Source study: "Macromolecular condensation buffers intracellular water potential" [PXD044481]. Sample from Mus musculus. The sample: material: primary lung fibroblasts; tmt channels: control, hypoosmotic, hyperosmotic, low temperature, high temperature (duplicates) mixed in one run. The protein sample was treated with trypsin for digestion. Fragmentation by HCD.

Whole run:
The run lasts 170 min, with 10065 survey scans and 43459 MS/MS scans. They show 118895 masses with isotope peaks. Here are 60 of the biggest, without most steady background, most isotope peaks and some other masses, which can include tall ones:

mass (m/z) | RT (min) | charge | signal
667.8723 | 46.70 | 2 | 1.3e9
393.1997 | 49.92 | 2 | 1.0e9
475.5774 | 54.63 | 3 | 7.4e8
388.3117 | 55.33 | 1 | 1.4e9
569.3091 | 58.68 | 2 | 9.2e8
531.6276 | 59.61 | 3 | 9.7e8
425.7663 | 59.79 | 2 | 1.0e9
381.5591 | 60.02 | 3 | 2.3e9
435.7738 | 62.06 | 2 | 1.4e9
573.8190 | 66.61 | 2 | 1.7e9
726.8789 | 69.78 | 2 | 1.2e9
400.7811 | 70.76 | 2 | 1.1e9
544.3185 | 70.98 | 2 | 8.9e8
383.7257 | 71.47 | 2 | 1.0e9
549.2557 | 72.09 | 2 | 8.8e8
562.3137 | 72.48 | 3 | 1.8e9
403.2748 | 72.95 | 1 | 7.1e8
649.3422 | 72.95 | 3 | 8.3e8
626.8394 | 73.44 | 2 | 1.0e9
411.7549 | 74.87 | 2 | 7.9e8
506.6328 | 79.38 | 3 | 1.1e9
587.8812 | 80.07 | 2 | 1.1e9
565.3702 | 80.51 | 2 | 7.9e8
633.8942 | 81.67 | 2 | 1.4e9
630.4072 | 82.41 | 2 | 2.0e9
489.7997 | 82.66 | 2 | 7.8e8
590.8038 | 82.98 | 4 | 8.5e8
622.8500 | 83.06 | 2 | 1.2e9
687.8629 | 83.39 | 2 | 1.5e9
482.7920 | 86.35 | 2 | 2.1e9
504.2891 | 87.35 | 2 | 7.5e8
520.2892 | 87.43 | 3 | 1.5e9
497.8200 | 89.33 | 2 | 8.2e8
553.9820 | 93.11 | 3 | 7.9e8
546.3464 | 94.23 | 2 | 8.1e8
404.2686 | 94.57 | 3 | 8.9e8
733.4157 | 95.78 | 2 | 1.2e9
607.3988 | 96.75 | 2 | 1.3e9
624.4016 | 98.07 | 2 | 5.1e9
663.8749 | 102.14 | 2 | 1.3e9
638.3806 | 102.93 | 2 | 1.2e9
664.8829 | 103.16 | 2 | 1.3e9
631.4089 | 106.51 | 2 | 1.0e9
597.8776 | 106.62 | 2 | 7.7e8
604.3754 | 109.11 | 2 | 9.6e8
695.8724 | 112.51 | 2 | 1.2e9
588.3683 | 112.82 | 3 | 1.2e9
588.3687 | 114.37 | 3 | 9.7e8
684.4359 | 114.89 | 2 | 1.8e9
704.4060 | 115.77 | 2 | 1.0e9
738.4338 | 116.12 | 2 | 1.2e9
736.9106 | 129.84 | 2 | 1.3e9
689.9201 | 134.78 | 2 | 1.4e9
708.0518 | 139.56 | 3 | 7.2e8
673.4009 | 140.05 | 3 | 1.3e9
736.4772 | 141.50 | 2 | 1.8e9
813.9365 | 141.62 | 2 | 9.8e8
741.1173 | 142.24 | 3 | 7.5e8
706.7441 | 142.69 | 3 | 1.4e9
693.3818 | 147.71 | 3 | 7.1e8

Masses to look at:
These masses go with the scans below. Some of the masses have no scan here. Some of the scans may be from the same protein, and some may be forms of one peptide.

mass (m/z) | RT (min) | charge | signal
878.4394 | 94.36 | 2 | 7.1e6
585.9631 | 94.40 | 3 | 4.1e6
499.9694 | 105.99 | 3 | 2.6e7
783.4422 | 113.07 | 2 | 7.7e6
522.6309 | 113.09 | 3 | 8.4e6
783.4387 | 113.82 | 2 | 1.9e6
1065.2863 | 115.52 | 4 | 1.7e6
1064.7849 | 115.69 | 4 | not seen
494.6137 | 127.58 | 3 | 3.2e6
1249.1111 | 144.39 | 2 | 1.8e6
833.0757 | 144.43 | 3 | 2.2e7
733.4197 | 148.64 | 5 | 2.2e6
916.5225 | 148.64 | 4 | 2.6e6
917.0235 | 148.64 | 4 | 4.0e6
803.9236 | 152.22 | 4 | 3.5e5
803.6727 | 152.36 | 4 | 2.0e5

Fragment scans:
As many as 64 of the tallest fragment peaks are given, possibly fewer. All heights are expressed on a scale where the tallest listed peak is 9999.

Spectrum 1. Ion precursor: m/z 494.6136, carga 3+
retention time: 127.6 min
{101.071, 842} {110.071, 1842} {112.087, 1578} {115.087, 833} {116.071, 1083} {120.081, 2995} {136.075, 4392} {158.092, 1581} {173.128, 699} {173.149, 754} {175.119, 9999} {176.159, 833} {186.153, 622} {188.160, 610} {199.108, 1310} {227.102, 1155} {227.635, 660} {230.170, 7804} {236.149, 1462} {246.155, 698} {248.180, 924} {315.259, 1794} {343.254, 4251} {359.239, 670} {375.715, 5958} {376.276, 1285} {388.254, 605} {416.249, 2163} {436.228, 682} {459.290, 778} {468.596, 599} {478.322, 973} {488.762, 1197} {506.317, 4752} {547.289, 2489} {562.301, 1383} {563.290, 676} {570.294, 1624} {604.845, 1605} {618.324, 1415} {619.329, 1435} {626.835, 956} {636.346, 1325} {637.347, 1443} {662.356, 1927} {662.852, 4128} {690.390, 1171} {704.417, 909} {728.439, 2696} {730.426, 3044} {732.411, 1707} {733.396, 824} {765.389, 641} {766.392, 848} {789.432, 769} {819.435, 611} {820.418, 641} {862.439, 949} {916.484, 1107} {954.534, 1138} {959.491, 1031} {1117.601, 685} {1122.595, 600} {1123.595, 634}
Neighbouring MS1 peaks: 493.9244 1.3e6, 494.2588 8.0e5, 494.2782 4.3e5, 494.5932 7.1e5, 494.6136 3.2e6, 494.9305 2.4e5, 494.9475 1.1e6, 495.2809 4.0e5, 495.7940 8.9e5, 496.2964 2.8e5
Putative peptide: no peptide assigned

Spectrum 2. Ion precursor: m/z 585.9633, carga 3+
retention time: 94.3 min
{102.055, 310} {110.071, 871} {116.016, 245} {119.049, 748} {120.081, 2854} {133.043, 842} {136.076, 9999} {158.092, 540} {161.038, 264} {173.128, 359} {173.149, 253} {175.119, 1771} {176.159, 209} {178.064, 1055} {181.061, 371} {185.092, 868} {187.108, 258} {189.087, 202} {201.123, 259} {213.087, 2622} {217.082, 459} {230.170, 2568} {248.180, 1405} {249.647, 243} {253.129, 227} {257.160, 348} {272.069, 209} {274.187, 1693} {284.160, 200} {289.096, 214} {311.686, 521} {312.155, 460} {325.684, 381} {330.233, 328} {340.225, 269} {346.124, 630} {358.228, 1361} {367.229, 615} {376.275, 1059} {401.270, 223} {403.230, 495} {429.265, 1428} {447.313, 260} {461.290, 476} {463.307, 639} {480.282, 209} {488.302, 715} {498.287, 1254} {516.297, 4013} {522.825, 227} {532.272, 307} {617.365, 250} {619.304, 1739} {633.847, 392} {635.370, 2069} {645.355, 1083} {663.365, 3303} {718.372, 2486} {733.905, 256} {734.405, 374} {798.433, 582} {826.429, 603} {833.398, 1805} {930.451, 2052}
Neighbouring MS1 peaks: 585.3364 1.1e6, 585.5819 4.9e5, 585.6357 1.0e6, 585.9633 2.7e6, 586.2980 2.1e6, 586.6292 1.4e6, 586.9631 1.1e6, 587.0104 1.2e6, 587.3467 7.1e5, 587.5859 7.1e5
Putative peptide: [+229.1629]-QASFYPDVSEEVR, 99%
Peak labels:
| m/z | ion |
|---|---|
| 102.06 | imm(E) |
| 120.08 | imm(F) |
| 136.08 | imm(Y) |
| 158.09 | y1-NH3 |
| 175.12 | y1 |
| 185.09 | internal PD-CO |
| 187.11 | internal VS |
| 189.09 | internal SE-CO |
| 213.09 | internal PD |
| 217.08 | internal SE |
| 230.17 | whole tag |
| 257.16 | y2-NH3 |
| 274.19 | y2 |
| 312.16 | internal PDV |
| 330.23 | a1 |
| 346.12 | internal SEE |
| 358.23 | b1 |
| 401.27 | a2 |
| 403.23 | y3 |
| 429.27 | b2 |
| 488.30 | a3 |
| 498.29 | b3-H2O |
| 516.30 | b3 |
| 532.27 | y4 |
| 619.30 | y5 |
| 635.37 | a4 |
| 645.36 | b4-H2O |
| 663.37 | b4 |
| 718.37 | y6 |
| 798.43 | a5 |
| 826.43 | b5 |
| 833.40 | y7 |
| 930.45 | y8 |

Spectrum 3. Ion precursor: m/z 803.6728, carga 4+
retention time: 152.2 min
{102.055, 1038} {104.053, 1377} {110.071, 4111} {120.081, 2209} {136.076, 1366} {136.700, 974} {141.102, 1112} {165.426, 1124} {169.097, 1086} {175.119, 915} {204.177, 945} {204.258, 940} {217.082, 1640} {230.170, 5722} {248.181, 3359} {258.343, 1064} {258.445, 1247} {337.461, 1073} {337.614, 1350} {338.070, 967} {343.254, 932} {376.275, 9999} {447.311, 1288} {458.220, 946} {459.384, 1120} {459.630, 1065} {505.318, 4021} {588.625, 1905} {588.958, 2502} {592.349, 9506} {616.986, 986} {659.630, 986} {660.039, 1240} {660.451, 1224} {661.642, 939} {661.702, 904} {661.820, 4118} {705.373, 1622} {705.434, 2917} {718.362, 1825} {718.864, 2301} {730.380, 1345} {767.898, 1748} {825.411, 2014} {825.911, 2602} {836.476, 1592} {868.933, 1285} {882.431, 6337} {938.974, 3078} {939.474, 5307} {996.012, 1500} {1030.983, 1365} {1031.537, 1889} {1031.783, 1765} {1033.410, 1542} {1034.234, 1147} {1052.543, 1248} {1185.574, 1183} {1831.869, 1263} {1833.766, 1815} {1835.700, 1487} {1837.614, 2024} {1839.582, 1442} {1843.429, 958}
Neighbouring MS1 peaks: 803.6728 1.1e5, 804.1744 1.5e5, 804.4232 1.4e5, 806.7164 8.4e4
Putative peptide: [+229.1629]-IGHTGMETEHIVDNILAVSEMLSEK[+229.1629], 99%
Peak labels:
| m/z | ion |
|---|---|
| 102.06 | imm(E) |
| 104.05 | imm(M) |
| 110.07 | imm(H) |
| 217.08 | internal SE |
| 230.17 | whole tag |
| 343.25 | b1 |
| 376.28 | y1 |
| 505.32 | y2 |
| 588.63 | b14^3+ |
| 588.96 | b14^3+ isotope |
| 592.35 | y3 |
| 661.82 | b10^2+ |
| 705.43 | y4 |
| 718.36 | b11^2+ |
| 718.86 | b11^2+ isotope |
| 767.90 | b12^2+ |
| 825.41 | b13^2+ |
| 825.91 | b13^2+ isotope |
| 836.48 | y5 |
| 882.43 | b14^2+ |
| 938.97 | b15^2+ |
| 939.47 | b15^2+ isotope |
| 1052.54 | y7 |
| 1185.57 | b9 |

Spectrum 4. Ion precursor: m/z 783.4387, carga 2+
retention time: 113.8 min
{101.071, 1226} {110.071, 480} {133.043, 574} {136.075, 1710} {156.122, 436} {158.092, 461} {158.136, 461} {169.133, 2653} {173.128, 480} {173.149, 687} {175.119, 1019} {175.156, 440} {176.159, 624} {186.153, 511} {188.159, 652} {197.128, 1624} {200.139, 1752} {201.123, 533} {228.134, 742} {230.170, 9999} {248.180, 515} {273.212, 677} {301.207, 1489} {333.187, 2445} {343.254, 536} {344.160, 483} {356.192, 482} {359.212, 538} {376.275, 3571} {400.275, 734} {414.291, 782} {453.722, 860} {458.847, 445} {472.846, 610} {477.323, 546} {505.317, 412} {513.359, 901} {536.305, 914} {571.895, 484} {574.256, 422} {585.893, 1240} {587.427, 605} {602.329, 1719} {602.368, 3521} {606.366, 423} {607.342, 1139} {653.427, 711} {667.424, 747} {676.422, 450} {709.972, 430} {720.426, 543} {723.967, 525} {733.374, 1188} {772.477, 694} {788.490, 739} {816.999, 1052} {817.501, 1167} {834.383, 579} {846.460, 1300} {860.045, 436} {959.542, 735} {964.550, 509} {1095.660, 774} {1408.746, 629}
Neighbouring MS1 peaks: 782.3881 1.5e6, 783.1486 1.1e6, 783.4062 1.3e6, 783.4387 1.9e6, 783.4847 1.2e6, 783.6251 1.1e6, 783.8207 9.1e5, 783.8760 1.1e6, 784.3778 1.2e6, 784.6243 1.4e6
Putative peptide: [+229.1629]-AVSDMLIAC[+57.0215]K[+229.1629], 90%
Peak labels:
| m/z | ion |
|---|---|
| 133.04 | imm(C(cam)) |
| 230.17 | whole tag |
| 273.21 | a1 |
| 301.21 | b1 |
| 376.28 | y1 |
| 400.28 | b2 |
| 536.31 | y2 |
| 602.33 | b4 |
| 607.34 | y3 |
| 720.43 | y4 |
| 733.37 | b5 |
| 846.46 | b6 |
| 959.54 | b7 |
| 964.55 | y6 |

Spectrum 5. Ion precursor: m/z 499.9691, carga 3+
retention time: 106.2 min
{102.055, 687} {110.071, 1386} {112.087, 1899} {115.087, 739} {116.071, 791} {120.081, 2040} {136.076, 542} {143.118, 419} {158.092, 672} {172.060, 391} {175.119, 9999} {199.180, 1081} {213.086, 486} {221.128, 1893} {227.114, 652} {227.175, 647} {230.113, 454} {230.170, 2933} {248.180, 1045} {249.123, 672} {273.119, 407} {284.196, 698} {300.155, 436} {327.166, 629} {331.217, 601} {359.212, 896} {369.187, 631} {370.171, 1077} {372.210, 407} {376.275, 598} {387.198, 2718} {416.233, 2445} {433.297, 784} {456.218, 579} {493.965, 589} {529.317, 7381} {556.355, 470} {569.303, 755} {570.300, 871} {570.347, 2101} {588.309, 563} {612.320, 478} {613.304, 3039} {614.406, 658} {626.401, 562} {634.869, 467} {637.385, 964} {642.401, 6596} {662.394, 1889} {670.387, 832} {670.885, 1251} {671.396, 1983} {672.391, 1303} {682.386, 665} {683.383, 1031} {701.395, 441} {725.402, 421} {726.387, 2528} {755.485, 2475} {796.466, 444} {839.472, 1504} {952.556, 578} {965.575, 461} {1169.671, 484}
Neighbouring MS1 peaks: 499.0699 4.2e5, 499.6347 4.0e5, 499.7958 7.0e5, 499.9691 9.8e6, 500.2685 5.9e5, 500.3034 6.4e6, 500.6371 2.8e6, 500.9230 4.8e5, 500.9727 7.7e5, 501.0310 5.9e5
Putative peptide: [+229.1629]-EGLLLLSRPDR, 99%
Peak labels:
| m/z | ion |
|---|---|
| 102.06 | imm(E) |
| 112.09 | imm(R-NH3) |
| 158.09 | y1-NH3 |
| 175.12 | y1 |
| 199.18 | internal LL-CO |
| 213.09 | internal PD |
| 227.18 | internal LL |
| 230.17 | whole tag |
| 273.12 | y2-NH3 |
| 284.20 | internal GLL |
| 331.22 | a1 |
| 359.21 | b1 |
| 369.19 | y3-H2O |
| 370.17 | y3-NH3 |
| 372.21 | y6^2+ |
| 387.20 | y3 |
| 416.23 | b2 |
| 456.22 | internal SRPD |
| 493.97 | p-H2O^3+ |
| 529.32 | b3 |
| 556.36 | b8^2+ |
| 570.35 | y10^2+ |
| 612.32 | y5-H2O |
| 613.30 | y5-NH3 |
| 614.41 | a4 |
| 642.40 | b4 |
| 662.39 | b10^2+ |
| 725.40 | y6-H2O |
| 726.39 | y6-NH3 |
| 755.49 | b5 |
| 839.47 | y7-NH3 |
| 952.56 | y8-NH3 |

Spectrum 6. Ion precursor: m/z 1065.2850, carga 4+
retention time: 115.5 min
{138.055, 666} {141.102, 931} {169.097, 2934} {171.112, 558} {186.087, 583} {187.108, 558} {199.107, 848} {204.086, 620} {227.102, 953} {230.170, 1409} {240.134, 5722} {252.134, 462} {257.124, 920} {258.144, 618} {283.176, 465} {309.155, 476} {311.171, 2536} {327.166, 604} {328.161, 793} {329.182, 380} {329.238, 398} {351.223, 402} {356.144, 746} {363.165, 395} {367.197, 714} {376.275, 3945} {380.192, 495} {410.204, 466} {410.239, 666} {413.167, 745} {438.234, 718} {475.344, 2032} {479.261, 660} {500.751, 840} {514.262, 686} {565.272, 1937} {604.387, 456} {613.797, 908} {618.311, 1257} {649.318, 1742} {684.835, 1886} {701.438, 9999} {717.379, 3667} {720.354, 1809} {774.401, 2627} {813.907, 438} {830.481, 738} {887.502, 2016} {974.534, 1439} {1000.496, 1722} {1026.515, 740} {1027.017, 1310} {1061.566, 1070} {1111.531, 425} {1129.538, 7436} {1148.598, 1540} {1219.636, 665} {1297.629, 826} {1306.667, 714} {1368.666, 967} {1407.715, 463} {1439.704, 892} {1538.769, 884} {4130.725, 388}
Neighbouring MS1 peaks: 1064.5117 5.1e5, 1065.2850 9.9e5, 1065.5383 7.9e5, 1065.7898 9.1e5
Putative peptide: [+229.1629]-VC[+57.0215]EVGPEEPAAAVSVAANAAPTPAASTTTSASSSGEPEVK[+229.1629] via the M+2 peak, 75%; or [+229.1629]-VC[+57.0215]EVGPEEPAAAVSVAAN[+0.9840]AAPTPAASTTTSASSSGEPEVK[+229.1629] via the M+1 peak, 20%
Deamidation and a 13C precursor both add about 1 Da.
Peak labels for the first candidate:
| m/z | ion |
|---|---|
| 141.10 | internal PA-CO |
| 169.10 | internal PA |
| 171.11 | internal AV |
| 186.09 | internal AN |
| 187.11 | internal VS |
| 199.11 | internal PT |
| 227.10 | internal PE |
| 230.17 | whole tag |
| 240.13 | internal PAA |
| 257.12 | internal AAN |
| 258.14 | internal AVS |
| 311.17 | internal PAAA |
| 327.17 | internal PAAS |
| 328.16 | internal AANA |
| 329.18 | internal AAVS |
| 329.24 | b1 |
| 351.22 | y4^2+ |
| 356.14 | internal PEE |
| 367.20 | internal APTP |
| 376.28 | y1 |
| 410.24 | internal PAAAV |
| 413.17 | internal GPEE |
| 438.23 | internal PTPAA |
| 475.34 | y2 |
| 479.26 | y7-NH3^2+ |
| 604.39 | y3 |
| 618.31 | b3 |
| 701.44 | y4 |
| 717.38 | b4 |
| 774.40 | b5 |
| 830.48 | y5 |
| 887.50 | y6 |
| 974.53 | y7 |
| 1000.50 | b7 |
| 1061.57 | y8 |
| 1111.53 | b8-H2O |
| 1129.54 | b8 |
| 1148.60 | y9 |
| 1219.64 | y10 |
| 1297.63 | b10 |
| 1306.67 | y11 |
| 1368.67 | b11 |
| 1407.72 | y12 |
| 1439.70 | b12 |
| 1538.77 | b13 |

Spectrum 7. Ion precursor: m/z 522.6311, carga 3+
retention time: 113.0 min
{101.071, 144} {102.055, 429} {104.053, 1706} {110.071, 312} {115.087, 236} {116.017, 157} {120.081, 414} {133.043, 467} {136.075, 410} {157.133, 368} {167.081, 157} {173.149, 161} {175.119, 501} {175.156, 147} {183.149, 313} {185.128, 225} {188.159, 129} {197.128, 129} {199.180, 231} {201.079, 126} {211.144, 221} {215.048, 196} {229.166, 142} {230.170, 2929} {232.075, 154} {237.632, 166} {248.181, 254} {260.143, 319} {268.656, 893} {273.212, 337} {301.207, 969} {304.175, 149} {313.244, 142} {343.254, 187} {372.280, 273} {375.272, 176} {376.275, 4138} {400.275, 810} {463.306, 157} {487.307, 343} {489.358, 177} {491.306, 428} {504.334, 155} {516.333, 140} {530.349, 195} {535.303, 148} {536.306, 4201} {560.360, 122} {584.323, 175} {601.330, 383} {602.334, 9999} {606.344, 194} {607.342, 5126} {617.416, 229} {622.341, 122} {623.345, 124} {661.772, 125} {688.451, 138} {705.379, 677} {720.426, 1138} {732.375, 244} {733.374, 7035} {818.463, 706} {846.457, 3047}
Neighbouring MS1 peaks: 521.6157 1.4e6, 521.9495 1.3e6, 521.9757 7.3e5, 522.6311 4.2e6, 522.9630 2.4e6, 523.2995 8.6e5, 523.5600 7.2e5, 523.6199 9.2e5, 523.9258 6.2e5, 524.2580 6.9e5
Same neutral mass as scan 4, in a different charge state. Recurring here: scan 4's b2, b4, b5, b6, y1, y2, y3 and y4.
Putative peptide: [+229.1629]-AVSDMLIAC[+57.0215]K[+229.1629], 99%
Peak labels:
| m/z | ion |
|---|---|
| 104.05 | imm(M) |
| 133.04 | imm(C(cam)) |
| 157.13 | internal IA-CO |
| 185.13 | internal IA |
| 230.17 | whole tag |
| 232.08 | internal AC[+57.0215] |
| 260.14 | y2-NH3^2+ |
| 268.66 | y2^2+ |
| 273.21 | a1 |
| 301.21 | b1 |
| 304.18 | y3^2+ |
| 372.28 | a2 |
| 376.28 | y1 |
| 400.28 | b2 |
| 487.31 | b3 |
| 536.31 | y2 |
| 584.32 | b4-H2O |
| 602.33 | b4 |
| 607.34 | y3 |
| 705.38 | a5 |
| 720.43 | y4 |
| 733.37 | b5 |
| 818.46 | a6 |
| 846.46 | b6 |

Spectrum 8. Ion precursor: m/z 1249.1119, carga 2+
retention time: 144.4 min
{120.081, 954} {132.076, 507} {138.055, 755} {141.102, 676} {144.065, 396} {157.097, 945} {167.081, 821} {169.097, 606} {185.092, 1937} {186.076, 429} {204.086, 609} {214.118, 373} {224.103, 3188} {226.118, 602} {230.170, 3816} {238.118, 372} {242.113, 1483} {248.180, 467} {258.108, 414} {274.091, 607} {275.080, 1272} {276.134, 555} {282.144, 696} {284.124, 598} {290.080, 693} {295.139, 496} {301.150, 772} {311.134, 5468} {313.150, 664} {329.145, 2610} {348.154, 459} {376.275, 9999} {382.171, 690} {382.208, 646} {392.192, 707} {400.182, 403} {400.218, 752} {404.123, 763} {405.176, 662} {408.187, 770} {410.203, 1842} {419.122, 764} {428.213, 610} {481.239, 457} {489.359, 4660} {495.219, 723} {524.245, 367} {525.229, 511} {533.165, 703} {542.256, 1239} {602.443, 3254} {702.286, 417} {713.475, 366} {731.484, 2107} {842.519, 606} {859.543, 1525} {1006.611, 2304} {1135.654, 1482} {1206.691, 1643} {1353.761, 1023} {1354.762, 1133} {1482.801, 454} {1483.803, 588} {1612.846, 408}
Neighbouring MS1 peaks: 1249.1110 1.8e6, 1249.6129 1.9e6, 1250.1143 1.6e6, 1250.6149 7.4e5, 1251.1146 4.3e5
Putative peptide: [+42.0106]-AAPSGSVNC[+57.0215]EEFAEFQELLK[+229.1629], 99%
Peak labels:
| m/z | ion |
|---|---|
| 120.08 | imm(F) |
| 141.10 | internal AP-CO |
| 157.10 | a2 |
| 167.08 | b2-H2O |
| 169.10 | internal AP |
| 185.09 | b2 |
| 214.12 | internal VN |
| 224.10 | internal PSG-H2O |
| 230.17 | whole tag |
| 242.11 | internal PSG |
| 258.11 | internal QE |
| 275.08 | internal NC[+57.0215] |
| 276.13 | internal FQ |
| 282.14 | b3 |
| 290.08 | internal C[+57.0215]E |
| 301.15 | internal SVN |
| 313.15 | internal APSG |
| 329.15 | internal PSGS |
| 348.15 | internal EFA |
| 376.28 | y1 |
| 404.12 | internal NC[+57.0215]E |
| 405.18 | internal EFQ |
| 408.19 | b5-H2O |
| 419.12 | internal C[+57.0215]EE |
| 428.21 | internal PSGSV |
| 489.36 | y2 |
| 495.22 | b6-H2O |
| 533.17 | internal NC[+57.0215]EE |
| 542.26 | internal PSGSVN |
| 602.44 | y3 |
| 713.48 | y4-H2O |
| 731.48 | y4 |
| 842.52 | y5-NH3 |
| 859.54 | y5 |
| 1006.61 | y6 |
| 1135.65 | y7 |
| 1206.69 | y8 |
| 1353.76 | y9 |
| 1354.76 | y9 isotope |
| 1482.80 | y10 |
| 1483.80 | y10 isotope |

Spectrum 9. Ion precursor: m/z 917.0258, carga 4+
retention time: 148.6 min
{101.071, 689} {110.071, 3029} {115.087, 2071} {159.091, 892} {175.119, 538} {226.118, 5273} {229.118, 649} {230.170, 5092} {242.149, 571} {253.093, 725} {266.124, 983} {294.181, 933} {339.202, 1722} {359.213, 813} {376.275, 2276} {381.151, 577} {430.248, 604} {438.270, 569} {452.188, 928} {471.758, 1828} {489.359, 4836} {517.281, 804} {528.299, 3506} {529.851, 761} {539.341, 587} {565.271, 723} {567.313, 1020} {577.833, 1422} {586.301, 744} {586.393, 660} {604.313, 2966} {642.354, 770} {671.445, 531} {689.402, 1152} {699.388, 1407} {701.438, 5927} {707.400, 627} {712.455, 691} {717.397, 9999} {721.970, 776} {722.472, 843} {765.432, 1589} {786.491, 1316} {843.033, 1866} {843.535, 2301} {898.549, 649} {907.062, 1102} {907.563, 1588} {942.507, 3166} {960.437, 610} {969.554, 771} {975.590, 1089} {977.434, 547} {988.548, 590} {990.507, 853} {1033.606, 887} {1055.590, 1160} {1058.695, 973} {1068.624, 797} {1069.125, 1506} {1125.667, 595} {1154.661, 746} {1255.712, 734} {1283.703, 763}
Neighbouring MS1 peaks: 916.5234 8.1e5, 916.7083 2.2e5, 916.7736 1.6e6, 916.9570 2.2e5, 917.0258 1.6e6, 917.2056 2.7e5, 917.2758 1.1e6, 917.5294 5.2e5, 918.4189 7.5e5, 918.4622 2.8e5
Putative peptide: [+229.1629]-EASSLPQLVEMIADHQIETGLLK[+229.1629]PDLK[+229.1629] via the M+2 peak, 98%
Peak labels:
| m/z | ion |
|---|---|
| 101.07 | imm(Q) |
| 110.07 | imm(H) |
| 226.12 | internal PQ |
| 229.12 | internal VE |
| 230.17 | whole tag |
| 242.15 | internal QL |
| 253.09 | internal DH |
| 266.12 | internal HQ |
| 294.18 | y3-NH3^2+ |
| 339.20 | internal LPQ |
| 359.21 | b1 |
| 376.28 | y1 |
| 381.15 | internal DHQ |
| 430.25 | b2 |
| 438.27 | internal PQLV |
| 452.19 | internal ADHQ |
| 489.36 | y2 |
| 517.28 | b3 |
| 529.85 | y5^2+ |
| 567.31 | internal PQLVE |
| 586.30 | b4-H2O |
| 586.39 | y6^2+ |
| 604.31 | b4 |
| 671.45 | y8^2+ |
| 689.40 | a5 |
| 699.39 | b5-H2O |
| 701.44 | y4 |
| 717.40 | b5 |
| 721.97 | y9^2+ |
| 722.47 | y9^2+ isotope |
| 786.49 | y10^2+ |
| 843.03 | y11^2+ |
| 843.54 | y11^2+ isotope |
| 898.55 | y12-NH3^2+ |
| 907.06 | y12^2+ |
| 907.56 | y12^2+ isotope |
| 942.51 | b7 |
| 975.59 | y13^2+ |
| 1055.59 | b8 |
| 1058.70 | y5 |
| 1068.62 | y15^2+ |
| 1069.13 | y15^2+ isotope |
| 1154.66 | b9 |
| 1255.71 | a10 |
| 1283.70 | b10 |

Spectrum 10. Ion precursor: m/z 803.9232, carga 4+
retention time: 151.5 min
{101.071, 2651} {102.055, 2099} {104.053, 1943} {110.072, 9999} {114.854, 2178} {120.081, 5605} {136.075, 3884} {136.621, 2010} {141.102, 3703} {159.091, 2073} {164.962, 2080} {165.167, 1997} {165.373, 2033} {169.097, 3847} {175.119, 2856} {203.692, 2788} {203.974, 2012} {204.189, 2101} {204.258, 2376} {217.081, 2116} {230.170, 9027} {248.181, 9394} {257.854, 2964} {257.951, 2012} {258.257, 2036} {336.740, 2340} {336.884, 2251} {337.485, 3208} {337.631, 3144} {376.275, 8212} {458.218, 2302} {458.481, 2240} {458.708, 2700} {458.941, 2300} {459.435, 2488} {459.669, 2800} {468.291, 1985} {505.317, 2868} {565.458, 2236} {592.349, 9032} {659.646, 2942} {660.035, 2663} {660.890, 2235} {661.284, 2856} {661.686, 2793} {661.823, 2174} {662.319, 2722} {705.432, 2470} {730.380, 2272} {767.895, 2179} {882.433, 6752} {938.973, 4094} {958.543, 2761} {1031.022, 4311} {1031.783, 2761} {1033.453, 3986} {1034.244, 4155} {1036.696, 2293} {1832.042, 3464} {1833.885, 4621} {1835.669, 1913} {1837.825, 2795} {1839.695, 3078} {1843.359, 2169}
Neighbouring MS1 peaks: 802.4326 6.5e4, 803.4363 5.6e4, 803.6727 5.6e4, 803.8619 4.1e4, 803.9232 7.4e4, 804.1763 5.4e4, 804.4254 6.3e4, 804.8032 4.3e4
Putative peptide: [+229.1629]-IGHTGMETEHIVDNILAVSEMLSEK[+229.1629] via the M+1 peak, 90%
Peak labels:
| m/z | ion |
|---|---|
| 102.06 | imm(E) |
| 104.05 | imm(M) |
| 110.07 | imm(H) |
| 230.17 | whole tag |
| 376.28 | y1 |
| 505.32 | y2 |
| 592.35 | y3 |
| 661.82 | b10^2+ |
| 662.32 | b10^2+ isotope |
| 705.43 | y4 |
| 767.90 | b12^2+ |
| 882.43 | b14^2+ |
| 938.97 | b15^2+ |

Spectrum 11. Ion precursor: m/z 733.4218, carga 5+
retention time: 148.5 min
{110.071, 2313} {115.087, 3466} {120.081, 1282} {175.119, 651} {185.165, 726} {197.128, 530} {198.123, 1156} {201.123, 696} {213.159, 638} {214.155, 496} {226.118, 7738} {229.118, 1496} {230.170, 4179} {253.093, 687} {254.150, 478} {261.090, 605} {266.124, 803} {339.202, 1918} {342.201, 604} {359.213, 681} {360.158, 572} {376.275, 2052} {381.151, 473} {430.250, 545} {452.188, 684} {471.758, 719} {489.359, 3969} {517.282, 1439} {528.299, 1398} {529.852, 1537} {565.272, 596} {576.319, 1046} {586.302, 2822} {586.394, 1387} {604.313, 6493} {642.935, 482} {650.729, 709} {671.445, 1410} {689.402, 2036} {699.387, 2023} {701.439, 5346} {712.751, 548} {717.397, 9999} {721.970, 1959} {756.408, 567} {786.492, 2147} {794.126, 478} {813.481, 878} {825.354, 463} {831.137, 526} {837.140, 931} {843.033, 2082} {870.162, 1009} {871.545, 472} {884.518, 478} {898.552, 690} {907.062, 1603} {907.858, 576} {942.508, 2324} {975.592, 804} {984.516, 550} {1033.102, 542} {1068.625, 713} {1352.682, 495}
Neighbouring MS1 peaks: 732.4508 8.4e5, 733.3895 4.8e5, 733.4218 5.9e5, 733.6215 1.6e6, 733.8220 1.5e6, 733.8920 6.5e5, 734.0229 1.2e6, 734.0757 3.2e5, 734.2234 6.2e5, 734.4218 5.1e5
Putative peptide: [+229.1629]-EASSLPQLVEMIADHQIETGLLK[+229.1629]PDLK[+229.1629], 90%
Peak labels:
| m/z | ion |
|---|---|
| 110.07 | imm(H) |
| 185.17 | internal LV-CO |
| 198.12 | internal PQ-CO |
| 201.12 | internal SL |
| 213.16 | internal LV |
| 226.12 | internal PQ |
| 229.12 | internal VE |
| 230.17 | whole tag |
| 253.09 | internal DH |
| 261.09 | internal EM |
| 266.12 | internal HQ |
| 339.20 | internal LPQ |
| 342.20 | internal LVE |
| 359.21 | b1 |
| 360.16 | internal VEM |
| 376.28 | y1 |
| 381.15 | internal DHQ |
| 430.25 | b2 |
| 452.19 | internal ADHQ |
| 489.36 | y2 |
| 517.28 | b3 |
| 529.85 | y5^2+ |
| 576.32 | a4 |
| 586.30 | b4-H2O |
| 586.39 | y6^2+ |
| 604.31 | b4 |
| 642.94 | y7^2+ |
| 650.73 | y13^3+ |
| 671.45 | y8^2+ |
| 689.40 | a5 |
| 699.39 | b5-H2O |
| 701.44 | y4 |
| 712.75 | y15^3+ |
| 717.40 | b5 |
| 721.97 | y9^2+ |
| 786.49 | y10^2+ |
| 794.13 | y17^3+ |
| 837.14 | y18^3+ |
| 843.03 | y11^2+ |
| 870.16 | y19^3+ |
| 898.55 | y12-NH3^2+ |
| 907.06 | y12^2+ |
| 907.86 | y20^3+ |
| 942.51 | b7 |
| 975.59 | y13^2+ |
| 1033.10 | y14^2+ |
| 1068.63 | y15^2+ |

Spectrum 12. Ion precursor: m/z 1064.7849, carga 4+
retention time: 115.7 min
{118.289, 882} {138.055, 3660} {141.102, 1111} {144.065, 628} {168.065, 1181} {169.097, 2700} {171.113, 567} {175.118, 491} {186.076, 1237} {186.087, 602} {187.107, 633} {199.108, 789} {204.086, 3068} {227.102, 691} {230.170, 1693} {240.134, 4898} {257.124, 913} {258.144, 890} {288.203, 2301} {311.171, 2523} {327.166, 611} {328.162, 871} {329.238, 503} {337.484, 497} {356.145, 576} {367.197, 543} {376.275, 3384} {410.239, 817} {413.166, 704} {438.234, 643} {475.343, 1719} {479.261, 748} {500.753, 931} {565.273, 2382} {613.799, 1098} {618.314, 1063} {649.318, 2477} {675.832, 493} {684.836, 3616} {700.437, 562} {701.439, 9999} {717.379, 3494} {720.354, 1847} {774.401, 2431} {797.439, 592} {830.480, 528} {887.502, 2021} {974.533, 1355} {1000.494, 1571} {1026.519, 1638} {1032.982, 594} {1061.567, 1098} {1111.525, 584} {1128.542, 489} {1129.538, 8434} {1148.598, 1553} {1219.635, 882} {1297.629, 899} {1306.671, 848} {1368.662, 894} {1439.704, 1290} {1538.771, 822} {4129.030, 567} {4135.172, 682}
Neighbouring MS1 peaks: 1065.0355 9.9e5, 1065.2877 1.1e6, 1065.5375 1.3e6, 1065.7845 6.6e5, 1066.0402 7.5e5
Putative peptide: [+229.1629]-VC[+57.0215]EVGPEEPAAAVSVAANAAPTPAASTTTSASSSGEPEVK[+229.1629], 99%
Peak labels:
| m/z | ion |
|---|---|
| 141.10 | internal PA-CO |
| 169.10 | internal PA |
| 171.11 | internal AV |
| 186.09 | internal AN |
| 187.11 | internal VS |
| 199.11 | internal PT |
| 227.10 | internal PE |
| 230.17 | whole tag |
| 240.13 | internal PAA |
| 257.12 | internal AAN |
| 258.14 | internal AVS |
| 311.17 | internal PAAA |
| 327.17 | internal PAAS |
| 328.16 | internal AANA |
| 329.24 | b1 |
| 356.15 | internal PEE |
| 367.20 | internal APTP |
| 376.28 | y1 |
| 410.24 | internal PAAAV |
| 413.17 | internal GPEE |
| 438.23 | internal PTPAA |
| 475.34 | y2 |
| 479.26 | y7-NH3^2+ |
| 618.31 | b3 |
| 701.44 | y4 |
| 717.38 | b4 |
| 774.40 | b5 |
| 830.48 | y5 |
| 887.50 | y6 |
| 974.53 | y7 |
| 1000.49 | b7 |
| 1061.57 | y8 |
| 1111.53 | b8-H2O |
| 1129.54 | b8 |
| 1148.60 | y9 |
| 1219.64 | y10 |
| 1297.63 | b10 |
| 1306.67 | y11 |
| 1368.66 | b11 |
| 1439.70 | b12 |
| 1538.77 | b13 |

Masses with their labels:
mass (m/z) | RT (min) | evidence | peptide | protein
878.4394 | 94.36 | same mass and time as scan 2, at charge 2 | [+229.1629]-QASFYPDVSEEVR | Tln2
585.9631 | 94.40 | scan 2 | [+229.1629]-QASFYPDVSEEVR | Tln2
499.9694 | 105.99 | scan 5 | [+229.1629]-EGLLLLSRPDR | ITIH4 of Bos taurus, a contaminant
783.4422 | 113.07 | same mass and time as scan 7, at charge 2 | [+229.1629]-AVSDMLIAC[+57.0215]K[+229.1629] | Tln2
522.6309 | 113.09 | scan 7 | [+229.1629]-AVSDMLIAC[+57.0215]K[+229.1629] | Tln2
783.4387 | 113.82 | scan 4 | [+229.1629]-AVSDMLIAC[+57.0215]K[+229.1629] | Tln2
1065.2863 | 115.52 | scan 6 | [+229.1629]-VC[+57.0215]EVGPEEPAAAVSVAANAAPTPAASTTTSASSSGEPEVK[+229.1629] via the M+2 peak (uncertain) | Foxk1
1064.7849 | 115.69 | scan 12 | [+229.1629]-VC[+57.0215]EVGPEEPAAAVSVAANAAPTPAASTTTSASSSGEPEVK[+229.1629] | Foxk1
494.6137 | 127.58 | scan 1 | unknown | -
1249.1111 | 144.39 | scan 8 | [+42.0106]-AAPSGSVNC[+57.0215]EEFAEFQELLK[+229.1629] | Mix23
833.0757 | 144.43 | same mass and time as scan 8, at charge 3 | [+42.0106]-AAPSGSVNC[+57.0215]EEFAEFQELLK[+229.1629] | Mix23
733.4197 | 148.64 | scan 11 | [+229.1629]-EASSLPQLVEMIADHQIETGLLK[+229.1629]PDLK[+229.1629] | Slc4a4
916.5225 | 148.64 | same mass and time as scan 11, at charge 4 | [+229.1629]-EASSLPQLVEMIADHQIETGLLK[+229.1629]PDLK[+229.1629] | Slc4a4
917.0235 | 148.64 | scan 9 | [+229.1629]-EASSLPQLVEMIADHQIETGLLK[+229.1629]PDLK[+229.1629] via the M+2 peak | Slc4a4
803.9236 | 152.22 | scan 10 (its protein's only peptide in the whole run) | [+229.1629]-IGHTGMETEHIVDNILAVSEMLSEK[+229.1629] via the M+1 peak | Rsl1d1 (rests on one peptide)
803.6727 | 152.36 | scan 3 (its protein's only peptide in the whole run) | [+229.1629]-IGHTGMETEHIVDNILAVSEMLSEK[+229.1629] | Rsl1d1 (rests on one peptide)

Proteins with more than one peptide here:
- Scans 2, 4 and 7: 2 peptides of Talin-2 (Tln2, Q71LX4). These scans cover residues 2123-2145 of its 2375 residues.